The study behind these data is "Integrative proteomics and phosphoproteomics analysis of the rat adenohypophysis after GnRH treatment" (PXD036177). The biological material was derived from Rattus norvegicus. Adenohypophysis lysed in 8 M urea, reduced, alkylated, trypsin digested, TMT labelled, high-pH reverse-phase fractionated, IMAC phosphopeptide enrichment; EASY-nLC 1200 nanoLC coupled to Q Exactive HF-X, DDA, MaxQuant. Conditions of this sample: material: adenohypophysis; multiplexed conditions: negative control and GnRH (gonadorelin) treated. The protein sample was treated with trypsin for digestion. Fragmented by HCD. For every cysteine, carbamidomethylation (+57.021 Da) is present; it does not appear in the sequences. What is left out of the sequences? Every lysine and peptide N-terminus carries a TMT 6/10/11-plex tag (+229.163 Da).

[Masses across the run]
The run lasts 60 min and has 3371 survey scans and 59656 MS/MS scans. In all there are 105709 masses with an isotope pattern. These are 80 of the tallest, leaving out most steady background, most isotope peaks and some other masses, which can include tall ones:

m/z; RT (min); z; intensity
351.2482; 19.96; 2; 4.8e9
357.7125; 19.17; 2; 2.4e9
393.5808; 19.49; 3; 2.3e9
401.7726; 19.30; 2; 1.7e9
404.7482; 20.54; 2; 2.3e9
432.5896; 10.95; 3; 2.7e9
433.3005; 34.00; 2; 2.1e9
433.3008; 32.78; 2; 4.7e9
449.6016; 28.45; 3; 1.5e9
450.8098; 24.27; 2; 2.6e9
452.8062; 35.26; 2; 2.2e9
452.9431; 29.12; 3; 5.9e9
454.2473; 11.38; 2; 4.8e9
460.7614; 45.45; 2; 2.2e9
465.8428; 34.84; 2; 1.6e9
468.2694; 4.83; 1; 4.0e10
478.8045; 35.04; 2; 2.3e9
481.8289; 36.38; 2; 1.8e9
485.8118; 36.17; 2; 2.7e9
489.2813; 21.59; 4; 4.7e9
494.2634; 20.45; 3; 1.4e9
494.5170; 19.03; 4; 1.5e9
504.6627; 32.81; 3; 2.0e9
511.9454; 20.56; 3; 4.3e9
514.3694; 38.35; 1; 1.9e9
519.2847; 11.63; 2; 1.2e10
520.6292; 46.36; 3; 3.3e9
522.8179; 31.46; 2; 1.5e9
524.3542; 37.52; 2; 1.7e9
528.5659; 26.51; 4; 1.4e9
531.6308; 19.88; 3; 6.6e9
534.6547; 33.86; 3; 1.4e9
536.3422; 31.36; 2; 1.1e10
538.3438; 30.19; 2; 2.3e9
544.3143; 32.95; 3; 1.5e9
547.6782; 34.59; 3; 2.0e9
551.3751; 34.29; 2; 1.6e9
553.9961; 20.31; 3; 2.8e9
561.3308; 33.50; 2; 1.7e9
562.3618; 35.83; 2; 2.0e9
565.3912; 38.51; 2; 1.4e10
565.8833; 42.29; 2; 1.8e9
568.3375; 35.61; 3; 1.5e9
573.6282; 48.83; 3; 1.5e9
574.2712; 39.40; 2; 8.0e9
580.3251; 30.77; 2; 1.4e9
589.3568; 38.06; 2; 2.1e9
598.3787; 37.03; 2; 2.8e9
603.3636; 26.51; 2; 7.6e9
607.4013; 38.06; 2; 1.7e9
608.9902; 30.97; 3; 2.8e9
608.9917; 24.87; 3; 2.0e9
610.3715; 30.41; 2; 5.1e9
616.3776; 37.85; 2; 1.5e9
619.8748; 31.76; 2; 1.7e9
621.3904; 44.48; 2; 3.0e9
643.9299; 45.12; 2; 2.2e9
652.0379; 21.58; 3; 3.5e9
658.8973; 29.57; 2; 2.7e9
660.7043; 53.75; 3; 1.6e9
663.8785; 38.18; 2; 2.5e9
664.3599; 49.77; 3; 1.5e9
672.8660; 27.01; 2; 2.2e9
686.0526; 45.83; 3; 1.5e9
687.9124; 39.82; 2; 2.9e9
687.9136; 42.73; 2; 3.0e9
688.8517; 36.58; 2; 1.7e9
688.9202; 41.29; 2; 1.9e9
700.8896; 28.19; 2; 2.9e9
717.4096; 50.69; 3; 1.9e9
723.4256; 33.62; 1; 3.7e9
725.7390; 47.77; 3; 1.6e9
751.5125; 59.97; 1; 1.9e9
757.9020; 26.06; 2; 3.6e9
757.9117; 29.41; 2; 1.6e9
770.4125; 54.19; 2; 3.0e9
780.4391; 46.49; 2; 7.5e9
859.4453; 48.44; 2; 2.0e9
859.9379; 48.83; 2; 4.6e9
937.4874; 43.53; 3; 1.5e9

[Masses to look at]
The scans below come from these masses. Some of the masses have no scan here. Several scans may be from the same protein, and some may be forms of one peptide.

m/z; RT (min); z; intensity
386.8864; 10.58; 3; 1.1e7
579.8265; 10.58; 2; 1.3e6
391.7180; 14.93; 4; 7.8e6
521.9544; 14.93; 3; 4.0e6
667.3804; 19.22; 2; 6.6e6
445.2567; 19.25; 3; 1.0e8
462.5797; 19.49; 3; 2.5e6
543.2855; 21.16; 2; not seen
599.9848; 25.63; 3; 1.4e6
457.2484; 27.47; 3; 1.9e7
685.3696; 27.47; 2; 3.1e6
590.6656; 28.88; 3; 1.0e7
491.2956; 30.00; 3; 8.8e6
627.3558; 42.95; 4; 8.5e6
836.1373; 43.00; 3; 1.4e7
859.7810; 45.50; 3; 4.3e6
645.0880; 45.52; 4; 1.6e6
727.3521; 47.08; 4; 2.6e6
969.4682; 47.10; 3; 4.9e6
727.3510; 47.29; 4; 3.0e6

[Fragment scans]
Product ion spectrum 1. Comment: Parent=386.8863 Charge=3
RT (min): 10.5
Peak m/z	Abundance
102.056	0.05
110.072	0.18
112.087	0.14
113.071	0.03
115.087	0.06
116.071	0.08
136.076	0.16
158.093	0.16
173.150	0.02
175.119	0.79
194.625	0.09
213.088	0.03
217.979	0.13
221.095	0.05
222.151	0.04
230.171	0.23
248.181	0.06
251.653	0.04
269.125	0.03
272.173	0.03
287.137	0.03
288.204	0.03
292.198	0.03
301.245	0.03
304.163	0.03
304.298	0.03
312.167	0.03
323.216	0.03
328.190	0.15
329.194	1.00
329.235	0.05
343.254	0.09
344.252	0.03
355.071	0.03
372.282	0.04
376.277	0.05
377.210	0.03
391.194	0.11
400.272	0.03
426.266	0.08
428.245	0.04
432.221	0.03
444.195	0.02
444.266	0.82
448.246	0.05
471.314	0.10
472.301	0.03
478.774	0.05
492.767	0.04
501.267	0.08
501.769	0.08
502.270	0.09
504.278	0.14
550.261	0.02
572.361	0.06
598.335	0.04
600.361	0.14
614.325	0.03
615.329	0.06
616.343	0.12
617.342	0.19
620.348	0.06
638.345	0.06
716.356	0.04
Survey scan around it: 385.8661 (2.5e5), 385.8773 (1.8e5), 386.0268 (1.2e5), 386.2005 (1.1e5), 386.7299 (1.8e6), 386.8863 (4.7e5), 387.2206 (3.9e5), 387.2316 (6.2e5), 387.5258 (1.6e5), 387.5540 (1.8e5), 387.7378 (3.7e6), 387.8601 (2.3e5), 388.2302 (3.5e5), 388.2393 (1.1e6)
Peak labels: y1 (175.119); cleaved tag (230.171); y1-NH3 (158.093); b4++ (328.190); Imm-R-NH3 (112.087); y4 (504.278); y3 (391.194); b2-NH3 (426.266); b4-NH3 (638.345); Imm-E (102.056); b2++ (222.151); b7++ (492.767); b6++ (428.245); y6 (716.356); y2-NH3 (287.137); y2 (304.163)
Top hit: GRPDISER 98%

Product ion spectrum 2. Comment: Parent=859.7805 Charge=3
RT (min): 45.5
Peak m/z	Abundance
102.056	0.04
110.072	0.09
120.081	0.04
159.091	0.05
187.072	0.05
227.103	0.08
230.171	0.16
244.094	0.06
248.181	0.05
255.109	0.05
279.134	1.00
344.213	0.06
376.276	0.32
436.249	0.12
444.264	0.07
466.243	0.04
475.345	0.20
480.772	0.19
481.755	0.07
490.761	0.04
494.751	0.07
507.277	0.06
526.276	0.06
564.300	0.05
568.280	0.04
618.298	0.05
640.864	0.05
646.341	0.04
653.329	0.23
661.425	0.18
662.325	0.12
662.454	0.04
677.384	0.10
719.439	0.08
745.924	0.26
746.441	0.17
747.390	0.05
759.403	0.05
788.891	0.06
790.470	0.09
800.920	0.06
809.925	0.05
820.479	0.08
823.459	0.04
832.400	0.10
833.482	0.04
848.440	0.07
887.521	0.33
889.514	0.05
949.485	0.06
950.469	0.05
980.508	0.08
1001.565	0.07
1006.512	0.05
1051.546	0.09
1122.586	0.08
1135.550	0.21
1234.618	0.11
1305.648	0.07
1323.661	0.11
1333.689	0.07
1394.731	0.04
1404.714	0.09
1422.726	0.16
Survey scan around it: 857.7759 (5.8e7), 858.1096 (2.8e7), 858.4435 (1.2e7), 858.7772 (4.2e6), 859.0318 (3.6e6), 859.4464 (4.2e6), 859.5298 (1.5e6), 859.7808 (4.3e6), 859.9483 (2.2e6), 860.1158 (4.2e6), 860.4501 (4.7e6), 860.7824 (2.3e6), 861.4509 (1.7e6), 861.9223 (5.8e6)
Peak labels: y5 (887.521); y1 (376.276); b8 (1135.550); y2 (475.345); y3 (661.425); cleaved tag (230.171); b9 (1234.618); y4 (790.470); b5 (848.440); y6 (1001.565); y5++ (444.264); b10 (1333.689); b6 (949.485); b4 (747.390); b7 (1006.512); Imm-W (159.091); b3 (646.341); Imm-E (102.056)
Top hit: EWTTTTGEVVNENPEWVK 99%

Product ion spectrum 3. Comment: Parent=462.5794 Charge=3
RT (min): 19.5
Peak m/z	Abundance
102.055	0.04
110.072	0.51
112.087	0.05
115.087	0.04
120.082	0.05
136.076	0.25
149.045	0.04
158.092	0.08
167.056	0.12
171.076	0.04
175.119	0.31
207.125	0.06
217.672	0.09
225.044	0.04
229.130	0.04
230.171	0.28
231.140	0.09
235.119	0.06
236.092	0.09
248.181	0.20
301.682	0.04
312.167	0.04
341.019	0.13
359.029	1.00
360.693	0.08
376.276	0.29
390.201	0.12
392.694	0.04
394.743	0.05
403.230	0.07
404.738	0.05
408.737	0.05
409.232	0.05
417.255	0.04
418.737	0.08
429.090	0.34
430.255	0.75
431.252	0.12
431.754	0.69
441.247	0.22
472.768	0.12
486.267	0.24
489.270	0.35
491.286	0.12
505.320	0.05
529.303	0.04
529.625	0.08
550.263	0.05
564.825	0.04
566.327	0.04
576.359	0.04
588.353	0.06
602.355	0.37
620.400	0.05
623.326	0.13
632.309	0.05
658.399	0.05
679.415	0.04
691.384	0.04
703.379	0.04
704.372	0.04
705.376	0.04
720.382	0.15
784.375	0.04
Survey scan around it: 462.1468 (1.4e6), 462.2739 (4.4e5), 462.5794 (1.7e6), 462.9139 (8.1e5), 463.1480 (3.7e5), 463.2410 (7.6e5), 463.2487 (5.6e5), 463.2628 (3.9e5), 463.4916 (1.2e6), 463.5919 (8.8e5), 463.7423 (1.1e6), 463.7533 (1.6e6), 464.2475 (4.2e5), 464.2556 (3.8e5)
Peak labels: Imm-H (110.072); b3 (602.355); b2 (489.270); y1 (175.119); cleaved tag (230.171); y4-CH4SO (486.267); p-CH4SO+++ (441.247); y6-CH4SO (720.382); y5-CH4SO (623.326); b1 (390.201); b5++ (418.737); y6-CH4SO++ (360.693); y1-NH3 (158.092); y3 (403.230); y4 (550.263); Imm-R-NH3 (112.087); y6 (784.375); y6++ (392.694); Imm-E (102.055)
Top hit: CVLPHM(ox)VER 99%

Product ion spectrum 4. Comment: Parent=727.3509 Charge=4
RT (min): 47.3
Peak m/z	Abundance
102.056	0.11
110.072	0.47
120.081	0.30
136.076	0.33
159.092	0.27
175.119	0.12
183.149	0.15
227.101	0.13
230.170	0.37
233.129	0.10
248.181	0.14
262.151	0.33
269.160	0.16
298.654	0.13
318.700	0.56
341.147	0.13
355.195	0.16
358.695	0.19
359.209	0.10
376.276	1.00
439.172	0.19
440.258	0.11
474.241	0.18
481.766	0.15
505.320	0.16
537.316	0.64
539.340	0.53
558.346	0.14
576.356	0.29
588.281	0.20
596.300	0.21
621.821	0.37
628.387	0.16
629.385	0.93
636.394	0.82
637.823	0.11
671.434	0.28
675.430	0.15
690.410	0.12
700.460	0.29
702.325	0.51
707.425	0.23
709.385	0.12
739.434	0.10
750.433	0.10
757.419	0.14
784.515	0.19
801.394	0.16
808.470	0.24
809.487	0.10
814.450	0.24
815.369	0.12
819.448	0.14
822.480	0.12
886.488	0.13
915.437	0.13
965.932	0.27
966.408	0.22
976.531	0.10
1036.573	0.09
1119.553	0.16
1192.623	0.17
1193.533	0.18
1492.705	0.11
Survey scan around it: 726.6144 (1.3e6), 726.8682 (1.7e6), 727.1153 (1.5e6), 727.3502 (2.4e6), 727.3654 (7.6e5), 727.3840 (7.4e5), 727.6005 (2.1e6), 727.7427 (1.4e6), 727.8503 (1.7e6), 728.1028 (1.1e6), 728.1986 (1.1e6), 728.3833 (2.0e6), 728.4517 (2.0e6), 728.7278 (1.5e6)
Peak labels: y1 (376.276); y3 (636.394); y3++ (318.700); y2 (539.340); b4 (702.325); Imm-H (110.072); cleaved tag (230.170); Imm-Y (136.076); b13++ (965.932); Imm-W (159.092); b3 (588.281); HWD internal (439.172); b2 (474.241); b8 (1193.533); b5 (801.394); PEN internal (341.147); b6 (915.437); PE internal (227.101); b11++ (815.369); b10 (1492.705); Imm-E (102.056); y4 (750.433); b1 (359.209); y6 (976.531)
Top hit: EN(deam)NNVNYDWIHWDPENPYK 95%

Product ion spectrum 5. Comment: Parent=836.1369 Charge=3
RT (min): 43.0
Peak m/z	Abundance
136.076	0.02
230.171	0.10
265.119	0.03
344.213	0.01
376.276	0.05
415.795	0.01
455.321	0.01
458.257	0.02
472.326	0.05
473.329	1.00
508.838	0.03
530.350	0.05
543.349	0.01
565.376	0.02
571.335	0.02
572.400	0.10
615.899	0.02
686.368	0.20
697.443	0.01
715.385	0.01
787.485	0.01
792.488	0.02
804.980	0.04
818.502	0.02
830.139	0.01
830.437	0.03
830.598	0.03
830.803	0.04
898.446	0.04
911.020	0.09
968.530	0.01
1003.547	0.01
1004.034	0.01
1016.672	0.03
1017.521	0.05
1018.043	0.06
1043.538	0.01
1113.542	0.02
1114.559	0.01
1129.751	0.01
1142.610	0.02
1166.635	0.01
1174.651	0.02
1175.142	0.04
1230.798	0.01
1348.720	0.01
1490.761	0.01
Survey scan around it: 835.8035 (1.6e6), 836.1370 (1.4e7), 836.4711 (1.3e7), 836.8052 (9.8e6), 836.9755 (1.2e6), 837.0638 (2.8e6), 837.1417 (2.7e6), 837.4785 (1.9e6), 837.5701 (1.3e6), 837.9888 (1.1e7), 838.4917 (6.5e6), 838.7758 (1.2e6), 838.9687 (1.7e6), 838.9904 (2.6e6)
Peak labels: y2 (473.329); b4 (686.368); cleaved tag (230.171); y11++ (911.020); y1 (376.276); y9++ (804.980); b6 (898.446); y4 (1016.672); YT internal (265.119); y4++ (508.838); y3 (830.598); b3 (571.335); Imm-Y (136.076); b8 (1113.542); y6++ (615.899); y5++ (565.376); b2 (458.257); b1 (344.213); y5 (1129.751); y6 (1230.798); p-H2O+++ (830.139); y3++ (415.795); y2-H2O (455.321); y7++ (697.443); y12++ (968.530); a3 (543.349)
Top hit: NNLDPDSQYTLWKPK 99%
Probably co-isolated: DSPSVWAAVPGK, 2+, precursor 836.48. Ions: y3 (530.350); b5 (715.385); b8 (1043.538); b9 (1142.610)

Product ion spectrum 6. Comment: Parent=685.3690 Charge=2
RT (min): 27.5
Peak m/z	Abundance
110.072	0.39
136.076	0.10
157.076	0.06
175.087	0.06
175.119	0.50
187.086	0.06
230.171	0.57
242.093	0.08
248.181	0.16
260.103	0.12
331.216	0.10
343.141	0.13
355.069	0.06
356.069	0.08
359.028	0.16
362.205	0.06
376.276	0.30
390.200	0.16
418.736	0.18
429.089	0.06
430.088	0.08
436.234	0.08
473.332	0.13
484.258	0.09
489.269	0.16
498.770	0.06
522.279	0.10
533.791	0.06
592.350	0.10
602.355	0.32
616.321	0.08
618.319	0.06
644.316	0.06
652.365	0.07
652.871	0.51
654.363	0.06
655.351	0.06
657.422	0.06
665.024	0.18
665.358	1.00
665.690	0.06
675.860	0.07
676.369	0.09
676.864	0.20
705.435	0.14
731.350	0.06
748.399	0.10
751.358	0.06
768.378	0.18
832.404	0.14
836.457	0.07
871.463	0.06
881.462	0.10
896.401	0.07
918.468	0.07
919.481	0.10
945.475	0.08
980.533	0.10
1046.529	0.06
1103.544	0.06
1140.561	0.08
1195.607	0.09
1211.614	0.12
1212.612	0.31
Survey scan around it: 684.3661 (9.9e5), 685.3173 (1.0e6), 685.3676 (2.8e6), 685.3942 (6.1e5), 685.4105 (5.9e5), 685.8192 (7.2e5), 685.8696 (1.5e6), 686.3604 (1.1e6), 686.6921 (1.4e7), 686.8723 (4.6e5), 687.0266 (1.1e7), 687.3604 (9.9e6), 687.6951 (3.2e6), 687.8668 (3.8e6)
Relative to scan 3, the neutral mass is about 15.99 Da lighter. Shared peaks include scan 3's b1, b2, b3, b5++ and y1. Shifted by that mass: scan 3's y6 to 768.378.
Peak labels: cleaved tag (230.171); y1 (175.119); Imm-H (110.072); b3 (602.355); p-NH3++ (676.864); y6 (768.378); b5++ (418.736); b1 (390.200); b2 (489.269); y8 (980.533); y7 (881.462); b6++ (484.258); b8 (1195.607); p-H2O++ (676.369); b5 (836.457); a1 (362.205); y6-NH3 (751.358); b7++ (533.791)
Top hit: CVLPHMVER 99%

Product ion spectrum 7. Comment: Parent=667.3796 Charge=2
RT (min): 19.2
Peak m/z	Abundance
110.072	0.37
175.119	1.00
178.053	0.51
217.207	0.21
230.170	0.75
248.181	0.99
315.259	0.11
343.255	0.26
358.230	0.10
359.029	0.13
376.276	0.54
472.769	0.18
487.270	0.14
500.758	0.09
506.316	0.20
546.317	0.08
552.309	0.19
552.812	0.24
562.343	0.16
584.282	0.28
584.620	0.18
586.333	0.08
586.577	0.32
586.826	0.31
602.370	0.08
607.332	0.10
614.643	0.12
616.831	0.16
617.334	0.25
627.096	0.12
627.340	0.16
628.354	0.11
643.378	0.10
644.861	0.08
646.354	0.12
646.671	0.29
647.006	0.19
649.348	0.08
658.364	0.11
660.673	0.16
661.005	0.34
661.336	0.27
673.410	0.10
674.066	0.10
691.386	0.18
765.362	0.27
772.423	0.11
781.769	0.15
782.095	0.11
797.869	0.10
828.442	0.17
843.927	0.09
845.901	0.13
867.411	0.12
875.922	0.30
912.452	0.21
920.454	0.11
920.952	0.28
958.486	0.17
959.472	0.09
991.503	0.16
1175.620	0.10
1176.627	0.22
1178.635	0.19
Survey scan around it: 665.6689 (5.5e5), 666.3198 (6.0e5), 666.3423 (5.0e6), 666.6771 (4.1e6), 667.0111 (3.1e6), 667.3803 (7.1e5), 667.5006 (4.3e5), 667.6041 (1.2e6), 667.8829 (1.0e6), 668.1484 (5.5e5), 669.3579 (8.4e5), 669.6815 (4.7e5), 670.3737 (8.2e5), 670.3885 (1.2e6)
Peak labels: cleaved tag (230.170); y1 (376.276); Imm-H (110.072); b1 (343.255); b2 (506.316); y4 (691.386); y5 (828.442); b6 (958.486); y6 (991.503); y3 (562.343); b4 (772.423); a1 (315.259); b3 (643.378)
Top hit: LYHEADK 98%

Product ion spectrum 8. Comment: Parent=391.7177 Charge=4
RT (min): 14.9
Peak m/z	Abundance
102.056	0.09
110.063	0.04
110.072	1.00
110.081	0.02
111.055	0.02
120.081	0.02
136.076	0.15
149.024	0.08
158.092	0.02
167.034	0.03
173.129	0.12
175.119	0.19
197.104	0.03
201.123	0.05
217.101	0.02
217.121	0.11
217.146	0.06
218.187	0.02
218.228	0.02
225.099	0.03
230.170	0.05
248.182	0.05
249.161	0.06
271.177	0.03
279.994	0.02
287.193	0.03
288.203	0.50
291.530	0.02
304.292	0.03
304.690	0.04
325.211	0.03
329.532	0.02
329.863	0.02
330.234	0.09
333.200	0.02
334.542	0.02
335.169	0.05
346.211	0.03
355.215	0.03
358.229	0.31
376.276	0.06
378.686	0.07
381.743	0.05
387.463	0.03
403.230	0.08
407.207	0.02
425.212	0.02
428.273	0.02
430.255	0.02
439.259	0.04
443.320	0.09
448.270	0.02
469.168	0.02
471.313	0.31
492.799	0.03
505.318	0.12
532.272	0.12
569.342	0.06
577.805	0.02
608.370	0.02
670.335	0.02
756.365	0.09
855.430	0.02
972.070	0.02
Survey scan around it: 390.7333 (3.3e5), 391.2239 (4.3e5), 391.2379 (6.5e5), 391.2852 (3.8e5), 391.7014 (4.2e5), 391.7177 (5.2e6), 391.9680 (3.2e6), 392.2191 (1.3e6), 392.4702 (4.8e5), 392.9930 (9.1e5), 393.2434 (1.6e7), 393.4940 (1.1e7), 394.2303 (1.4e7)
Peak labels: Imm-H (110.072); y2 (288.203); b3 (471.313); b2 (358.229); y1 (175.119); TV-CO internal (173.129); y4 (532.272); Imm-E (102.056); y6 (756.365); a2 (330.234); a3 (443.320); y3 (403.230); y6++ (378.686); cleaved tag (230.170); TV internal (201.123); y5++ (335.169); b4++ (304.690); b7-H2O++ (439.259); b5++ (355.215); b1 (287.193); SH internal (225.099); y2-NH3 (271.177); p-NH3++++ (387.463); b5-H2O++ (346.211); SH-CO internal (197.104); SHED internal (469.168); y1-NH3 (158.092); b4 (608.370); y7 (855.430); HTVS internal (425.212)
Top hit: GALHTVSHEDIR 99%

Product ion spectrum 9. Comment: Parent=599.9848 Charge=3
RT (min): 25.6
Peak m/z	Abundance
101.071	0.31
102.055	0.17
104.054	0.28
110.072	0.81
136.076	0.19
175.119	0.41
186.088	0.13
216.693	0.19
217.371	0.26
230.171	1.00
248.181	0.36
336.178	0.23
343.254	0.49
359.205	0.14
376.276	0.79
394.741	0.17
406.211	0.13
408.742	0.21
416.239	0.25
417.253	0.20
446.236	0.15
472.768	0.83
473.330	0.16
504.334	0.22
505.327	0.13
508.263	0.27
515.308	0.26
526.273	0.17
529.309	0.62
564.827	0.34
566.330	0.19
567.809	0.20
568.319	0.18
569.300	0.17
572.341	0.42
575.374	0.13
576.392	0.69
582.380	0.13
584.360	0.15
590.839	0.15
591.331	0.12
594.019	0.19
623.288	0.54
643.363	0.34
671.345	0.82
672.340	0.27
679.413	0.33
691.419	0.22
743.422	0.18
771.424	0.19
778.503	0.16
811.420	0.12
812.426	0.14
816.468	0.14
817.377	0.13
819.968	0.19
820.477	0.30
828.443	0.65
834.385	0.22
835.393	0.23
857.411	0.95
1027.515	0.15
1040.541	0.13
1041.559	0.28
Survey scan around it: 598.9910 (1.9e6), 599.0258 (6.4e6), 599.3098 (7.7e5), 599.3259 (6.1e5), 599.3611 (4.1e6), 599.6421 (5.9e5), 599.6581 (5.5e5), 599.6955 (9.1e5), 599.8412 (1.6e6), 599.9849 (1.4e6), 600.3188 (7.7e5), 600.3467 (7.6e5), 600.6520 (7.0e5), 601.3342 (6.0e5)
Peak labels: cleaved tag (230.171); y8 (857.411); y6 (671.345); b6 (828.443); y1 (175.119); b4 (643.363); Imm-Q (101.071); b2 (416.239); y6++ (336.178); b5 (771.424); a5 (743.422); Imm-E (102.055); y4 (446.236); y10 (1027.515); y3 (359.205); b6-NH3 (811.420)
Top hit: ADLNQGIGEPQSPSR 99%

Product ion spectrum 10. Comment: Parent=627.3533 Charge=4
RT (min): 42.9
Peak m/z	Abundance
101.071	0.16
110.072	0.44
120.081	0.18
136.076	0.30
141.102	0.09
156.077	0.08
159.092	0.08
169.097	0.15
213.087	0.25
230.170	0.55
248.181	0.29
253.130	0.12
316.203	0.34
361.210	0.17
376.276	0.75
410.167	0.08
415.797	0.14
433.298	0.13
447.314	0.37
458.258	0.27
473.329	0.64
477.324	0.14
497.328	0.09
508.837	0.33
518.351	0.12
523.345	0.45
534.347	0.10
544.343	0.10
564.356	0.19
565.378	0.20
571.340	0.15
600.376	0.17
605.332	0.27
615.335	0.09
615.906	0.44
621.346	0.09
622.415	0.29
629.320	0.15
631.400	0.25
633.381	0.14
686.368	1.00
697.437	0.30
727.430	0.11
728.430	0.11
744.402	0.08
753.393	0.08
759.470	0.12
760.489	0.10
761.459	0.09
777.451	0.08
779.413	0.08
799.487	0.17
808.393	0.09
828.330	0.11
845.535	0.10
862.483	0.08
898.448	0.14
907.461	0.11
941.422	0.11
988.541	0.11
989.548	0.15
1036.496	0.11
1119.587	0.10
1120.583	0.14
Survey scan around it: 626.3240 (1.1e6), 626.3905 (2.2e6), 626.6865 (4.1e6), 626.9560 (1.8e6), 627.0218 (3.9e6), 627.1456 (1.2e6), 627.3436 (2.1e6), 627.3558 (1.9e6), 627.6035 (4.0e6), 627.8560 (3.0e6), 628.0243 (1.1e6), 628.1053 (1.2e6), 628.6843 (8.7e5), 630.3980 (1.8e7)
Same neutral mass as scan 5, at another charge and at about the same time. The peaks in common include that scan's b6, y1, y2, y3++, y4++, y5++, y6++ and y7++.
Peak labels: b4 (686.368); y1 (376.276); y2 (473.329); cleaved tag (230.170); y6++ (615.906); y4++ (508.837); Imm-Y (136.076); y7++ (697.437); b2 (458.258); y5++ (565.378); Imm-Q (101.071); b3 (571.340); y3++ (415.797); b6 (898.448); y8++ (761.459); Imm-W (159.092)
Top hit: NNLDPDSQYTLWKPK 99%

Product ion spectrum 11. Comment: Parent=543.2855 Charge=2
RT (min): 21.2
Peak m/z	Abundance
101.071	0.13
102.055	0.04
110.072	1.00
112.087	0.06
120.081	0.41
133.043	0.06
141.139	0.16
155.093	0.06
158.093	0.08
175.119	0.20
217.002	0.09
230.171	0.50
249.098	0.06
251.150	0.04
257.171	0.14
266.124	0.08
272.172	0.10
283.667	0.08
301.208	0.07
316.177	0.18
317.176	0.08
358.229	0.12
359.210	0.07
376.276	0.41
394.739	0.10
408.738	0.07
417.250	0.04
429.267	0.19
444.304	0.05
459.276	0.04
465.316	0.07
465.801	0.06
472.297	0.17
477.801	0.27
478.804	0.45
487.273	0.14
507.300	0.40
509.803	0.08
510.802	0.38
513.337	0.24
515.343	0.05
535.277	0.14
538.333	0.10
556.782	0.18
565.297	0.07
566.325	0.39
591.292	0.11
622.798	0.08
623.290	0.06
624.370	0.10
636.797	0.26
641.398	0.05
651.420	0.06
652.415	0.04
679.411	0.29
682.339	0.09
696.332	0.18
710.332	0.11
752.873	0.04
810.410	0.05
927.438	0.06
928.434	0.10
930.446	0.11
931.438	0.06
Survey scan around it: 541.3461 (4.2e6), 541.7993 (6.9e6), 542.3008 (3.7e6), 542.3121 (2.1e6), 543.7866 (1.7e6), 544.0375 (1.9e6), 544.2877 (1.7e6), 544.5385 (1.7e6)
Peak labels: cleaved tag (230.171); Imm-F (120.081); y1 (175.119); b3 (535.277); Imm-Q (101.071); b4 (682.339); y1-NH3 (158.093); Imm-R-NH3 (112.087); b5 (810.410)
Top hit: SSMFQTR 90%

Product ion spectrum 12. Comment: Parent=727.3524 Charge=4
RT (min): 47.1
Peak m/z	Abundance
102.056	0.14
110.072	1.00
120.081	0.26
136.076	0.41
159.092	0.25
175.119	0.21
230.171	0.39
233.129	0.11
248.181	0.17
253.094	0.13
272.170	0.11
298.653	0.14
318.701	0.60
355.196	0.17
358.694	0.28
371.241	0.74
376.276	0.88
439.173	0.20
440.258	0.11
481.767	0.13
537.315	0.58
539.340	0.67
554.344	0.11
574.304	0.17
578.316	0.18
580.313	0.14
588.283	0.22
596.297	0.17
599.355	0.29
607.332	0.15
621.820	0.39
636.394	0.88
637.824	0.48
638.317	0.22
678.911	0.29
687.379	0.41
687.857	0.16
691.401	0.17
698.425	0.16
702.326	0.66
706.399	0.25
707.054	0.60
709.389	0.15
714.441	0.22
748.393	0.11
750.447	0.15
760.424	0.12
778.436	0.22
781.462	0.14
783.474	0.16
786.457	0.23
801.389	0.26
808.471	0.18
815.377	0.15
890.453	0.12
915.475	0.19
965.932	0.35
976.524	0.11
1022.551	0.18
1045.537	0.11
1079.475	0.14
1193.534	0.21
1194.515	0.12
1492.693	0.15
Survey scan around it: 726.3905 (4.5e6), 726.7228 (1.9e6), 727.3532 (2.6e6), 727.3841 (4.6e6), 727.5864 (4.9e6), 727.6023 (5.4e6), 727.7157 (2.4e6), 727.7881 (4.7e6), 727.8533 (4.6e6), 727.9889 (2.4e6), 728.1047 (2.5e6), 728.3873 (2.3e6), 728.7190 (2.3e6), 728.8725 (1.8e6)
Same precursor as scan 4 and at about the same time. A modification may sit on another residue here, which would move the fragments between the two sites. Recurring here: that scan's b10, b11++, b13++, y1, y2, y3, y3++ and y6.
Peak labels: Imm-H (110.072); y1 (376.276); y3 (636.394); y2 (539.340); b4 (702.326); y3++ (318.701); Imm-Y (136.076); cleaved tag (230.171); b13++ (965.932); b5 (801.389); Imm-W (159.092); b3 (588.283); b8 (1193.534); HWD internal (439.173); b11++ (815.377); b10 (1492.693); Imm-E (102.056); y6 (976.524)
Top hit: ENN(deam)NVNYDWIHWDPENPYK 50% / EN(deam)NNVNYDWIHWDPENPYK 45%
The doubt is over which residue is modified.

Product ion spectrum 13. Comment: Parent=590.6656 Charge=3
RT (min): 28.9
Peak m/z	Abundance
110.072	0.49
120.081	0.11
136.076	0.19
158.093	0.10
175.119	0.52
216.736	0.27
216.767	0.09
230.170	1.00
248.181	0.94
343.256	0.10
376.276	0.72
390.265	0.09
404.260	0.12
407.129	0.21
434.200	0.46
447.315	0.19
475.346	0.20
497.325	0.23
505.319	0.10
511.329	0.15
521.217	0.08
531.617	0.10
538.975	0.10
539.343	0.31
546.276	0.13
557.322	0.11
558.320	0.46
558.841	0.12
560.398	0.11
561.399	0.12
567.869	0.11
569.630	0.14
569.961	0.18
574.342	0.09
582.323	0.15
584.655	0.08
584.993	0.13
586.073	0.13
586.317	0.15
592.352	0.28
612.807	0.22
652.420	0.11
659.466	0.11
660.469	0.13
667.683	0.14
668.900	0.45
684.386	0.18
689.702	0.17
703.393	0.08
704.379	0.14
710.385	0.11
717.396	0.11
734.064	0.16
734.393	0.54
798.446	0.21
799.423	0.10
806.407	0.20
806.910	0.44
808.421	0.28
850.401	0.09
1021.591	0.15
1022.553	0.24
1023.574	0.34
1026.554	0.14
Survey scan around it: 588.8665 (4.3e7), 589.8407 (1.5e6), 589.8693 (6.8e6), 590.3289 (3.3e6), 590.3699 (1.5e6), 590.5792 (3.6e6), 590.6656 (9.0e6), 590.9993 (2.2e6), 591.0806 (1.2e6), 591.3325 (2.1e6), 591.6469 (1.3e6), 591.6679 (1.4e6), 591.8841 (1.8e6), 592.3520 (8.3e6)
Peak labels: cleaved tag (230.170); y1 (175.119); y4 (434.200); b8++ (668.900); b11++ (798.446); Imm-Y (136.076); b5++ (511.329); p-NH3+++ (584.993); b3++ (404.260); b6++ (567.869); y1-NH3 (158.093); y8 (850.401); p-H2O+++ (584.655)
Top hit: KGYLTLSDSGDR 99%

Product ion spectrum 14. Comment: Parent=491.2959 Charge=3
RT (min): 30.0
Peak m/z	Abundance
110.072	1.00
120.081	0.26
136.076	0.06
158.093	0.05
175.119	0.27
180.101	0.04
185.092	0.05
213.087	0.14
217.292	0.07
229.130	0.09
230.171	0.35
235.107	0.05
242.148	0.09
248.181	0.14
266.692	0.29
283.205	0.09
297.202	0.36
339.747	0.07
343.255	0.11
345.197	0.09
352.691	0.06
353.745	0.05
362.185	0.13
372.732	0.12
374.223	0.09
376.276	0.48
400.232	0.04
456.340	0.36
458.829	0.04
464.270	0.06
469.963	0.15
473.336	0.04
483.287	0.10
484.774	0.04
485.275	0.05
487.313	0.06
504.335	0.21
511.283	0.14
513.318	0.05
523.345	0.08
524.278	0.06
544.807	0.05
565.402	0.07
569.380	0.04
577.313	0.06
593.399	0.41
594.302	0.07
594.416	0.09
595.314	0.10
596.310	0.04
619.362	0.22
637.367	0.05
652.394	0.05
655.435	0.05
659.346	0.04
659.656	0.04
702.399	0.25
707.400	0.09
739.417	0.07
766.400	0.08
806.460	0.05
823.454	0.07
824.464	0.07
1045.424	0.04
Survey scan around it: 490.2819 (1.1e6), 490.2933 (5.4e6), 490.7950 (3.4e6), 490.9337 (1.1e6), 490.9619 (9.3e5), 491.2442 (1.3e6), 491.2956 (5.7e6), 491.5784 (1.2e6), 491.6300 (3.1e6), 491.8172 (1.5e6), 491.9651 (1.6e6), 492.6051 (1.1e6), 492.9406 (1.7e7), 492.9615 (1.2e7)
Peak labels: -
Top hit: not identified

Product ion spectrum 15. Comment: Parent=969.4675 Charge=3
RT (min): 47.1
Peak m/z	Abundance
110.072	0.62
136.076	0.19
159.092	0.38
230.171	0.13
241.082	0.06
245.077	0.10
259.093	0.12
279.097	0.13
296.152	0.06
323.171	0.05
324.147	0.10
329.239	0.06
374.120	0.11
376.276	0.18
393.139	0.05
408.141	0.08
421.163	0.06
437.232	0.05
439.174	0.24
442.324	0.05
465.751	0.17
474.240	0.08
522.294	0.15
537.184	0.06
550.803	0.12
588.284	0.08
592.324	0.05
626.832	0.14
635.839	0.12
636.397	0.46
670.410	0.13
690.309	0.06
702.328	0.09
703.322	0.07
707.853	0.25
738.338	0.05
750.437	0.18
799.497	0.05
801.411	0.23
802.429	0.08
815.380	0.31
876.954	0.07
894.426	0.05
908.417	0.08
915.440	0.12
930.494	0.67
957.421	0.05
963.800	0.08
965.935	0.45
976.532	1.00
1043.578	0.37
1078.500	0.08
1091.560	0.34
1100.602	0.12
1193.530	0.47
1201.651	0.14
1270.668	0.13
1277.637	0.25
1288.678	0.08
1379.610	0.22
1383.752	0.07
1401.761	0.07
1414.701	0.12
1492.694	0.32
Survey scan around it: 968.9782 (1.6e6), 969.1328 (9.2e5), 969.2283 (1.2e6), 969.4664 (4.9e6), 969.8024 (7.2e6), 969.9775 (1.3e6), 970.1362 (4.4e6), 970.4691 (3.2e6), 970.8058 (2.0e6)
The same neutral mass as scan 4, in a different charge state and at about the same time. The peaks in common include scan 4's b8, b10, b11++, b13++, y1, y3, y4 and y6.
Peak labels: y6 (976.532); Imm-H (110.072); b8 (1193.530); y3 (636.397); b13++ (965.935); Imm-W (159.092); y7 (1091.560); b10 (1492.694); b11++ (815.380); y9++ (707.853); y8 (1277.637); HWD internal (439.174); b9 (1379.610); Imm-Y (136.076); y1 (376.276); y4 (750.437); cleaved tag (230.171); YD internal (279.097); b6 (915.440); y9 (1414.701); HW internal (324.147); b4 (702.328); p-NH3+++ (963.800); b7 (1078.500); b2 (474.240); b12++ (908.417); b3 (588.284); HW-CO internal (296.152); NYD internal (393.139); b13-NH3++ (957.421); WIH internal (437.232)
Top hit: EN(deam)NNVNYDWIHWDPENPYK 90%

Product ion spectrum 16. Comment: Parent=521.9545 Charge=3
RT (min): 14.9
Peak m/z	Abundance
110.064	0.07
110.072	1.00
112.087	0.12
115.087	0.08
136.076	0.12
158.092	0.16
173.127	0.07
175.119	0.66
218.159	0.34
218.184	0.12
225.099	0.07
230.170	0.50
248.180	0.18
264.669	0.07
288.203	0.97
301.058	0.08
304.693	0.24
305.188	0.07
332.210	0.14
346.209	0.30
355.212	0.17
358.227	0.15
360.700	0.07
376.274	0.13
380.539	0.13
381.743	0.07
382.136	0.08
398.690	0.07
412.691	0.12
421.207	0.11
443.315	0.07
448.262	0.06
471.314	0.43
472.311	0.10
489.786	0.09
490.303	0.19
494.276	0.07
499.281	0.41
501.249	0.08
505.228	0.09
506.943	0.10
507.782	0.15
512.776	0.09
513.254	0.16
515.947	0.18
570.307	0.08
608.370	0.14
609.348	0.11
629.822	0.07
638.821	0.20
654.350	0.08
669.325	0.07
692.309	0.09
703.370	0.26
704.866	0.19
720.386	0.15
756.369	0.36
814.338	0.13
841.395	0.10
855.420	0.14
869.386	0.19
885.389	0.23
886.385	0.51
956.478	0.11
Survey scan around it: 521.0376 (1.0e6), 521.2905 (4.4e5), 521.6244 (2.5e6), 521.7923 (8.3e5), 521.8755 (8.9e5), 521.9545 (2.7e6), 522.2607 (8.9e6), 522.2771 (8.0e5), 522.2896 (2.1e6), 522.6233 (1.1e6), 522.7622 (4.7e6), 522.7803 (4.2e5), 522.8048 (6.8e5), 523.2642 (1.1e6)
Same neutral mass as scan 8, at another charge and at about the same time. Recurring here: scan 8's b3, b4, b4++, b5++, y1, y2, y6 and y7.
Peak labels: Imm-H (110.072); y2 (288.203); y1 (175.119); cleaved tag (230.170); b3 (471.314); y6 (756.369); b5-H2O++ (346.209); b4++ (304.693); b10++ (638.821); p-H2O+++ (515.947); b5++ (355.212); y1-NH3 (158.092); b8-H2O++ (507.782); b2 (358.227); b4 (608.370); y7 (855.420); Imm-R-NH3 (112.087); y8 (956.478); HED internal (382.136); SH internal (225.099); b10-H2O++ (629.822); a3 (443.315); y5 (669.325); b7++ (448.262)
Top hit: GALHTVSHEDIR 99%

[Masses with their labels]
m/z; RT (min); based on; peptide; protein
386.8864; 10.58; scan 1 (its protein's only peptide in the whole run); GRPDISER; Dab2ip (rests on one peptide)
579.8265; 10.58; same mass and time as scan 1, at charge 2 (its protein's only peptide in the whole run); GRPDISER; Dab2ip (rests on one peptide)
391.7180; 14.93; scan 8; GALHTVSHEDIR; Ppfia1
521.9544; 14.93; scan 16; GALHTVSHEDIR; Ppfia1
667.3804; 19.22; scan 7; LYHEADK; Tiprl
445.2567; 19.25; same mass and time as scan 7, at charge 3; LYHEADK; Tiprl
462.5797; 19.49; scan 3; CVLPHM(ox)VER; Dhrs7
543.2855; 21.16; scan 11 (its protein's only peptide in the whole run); SSMFQTR; Cd36 (rests on one peptide)
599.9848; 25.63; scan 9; ADLNQGIGEPQSPSR; Efhd2
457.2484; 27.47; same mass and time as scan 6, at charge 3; CVLPHMVER; Dhrs7
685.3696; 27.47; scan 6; CVLPHMVER; Dhrs7
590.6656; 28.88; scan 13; KGYLTLSDSGDR; Cant1
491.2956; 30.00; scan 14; no label; -
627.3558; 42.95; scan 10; NNLDPDSQYTLWKPK; Dhrs7
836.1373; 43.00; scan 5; NNLDPDSQYTLWKPK; Dhrs7
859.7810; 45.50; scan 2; EWTTTTGEVVNENPEWVK; Cant1
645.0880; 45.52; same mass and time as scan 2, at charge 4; EWTTTTGEVVNENPEWVK; Cant1
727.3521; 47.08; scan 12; ENN(deam)NVNYDWIHWDPENPYK (site uncertain); Gbe1
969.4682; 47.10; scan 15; EN(deam)NNVNYDWIHWDPENPYK; Gbe1
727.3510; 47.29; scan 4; EN(deam)NNVNYDWIHWDPENPYK; Gbe1

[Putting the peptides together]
- Scans 2 and 13: 2 peptides of Soluble calcium-activated nucleotidase 1 (Cant1, Q8K4Y7). These scans cover residues 133-144 and 234-251 of its 403 residues.
- Scans 3, 5, 6 and 10: 2 peptides of Dehydrogenase/reductase 7 (Dhrs7, D4A0T8). These scans cover residues 172-180 and 322-336 of its 338 residues.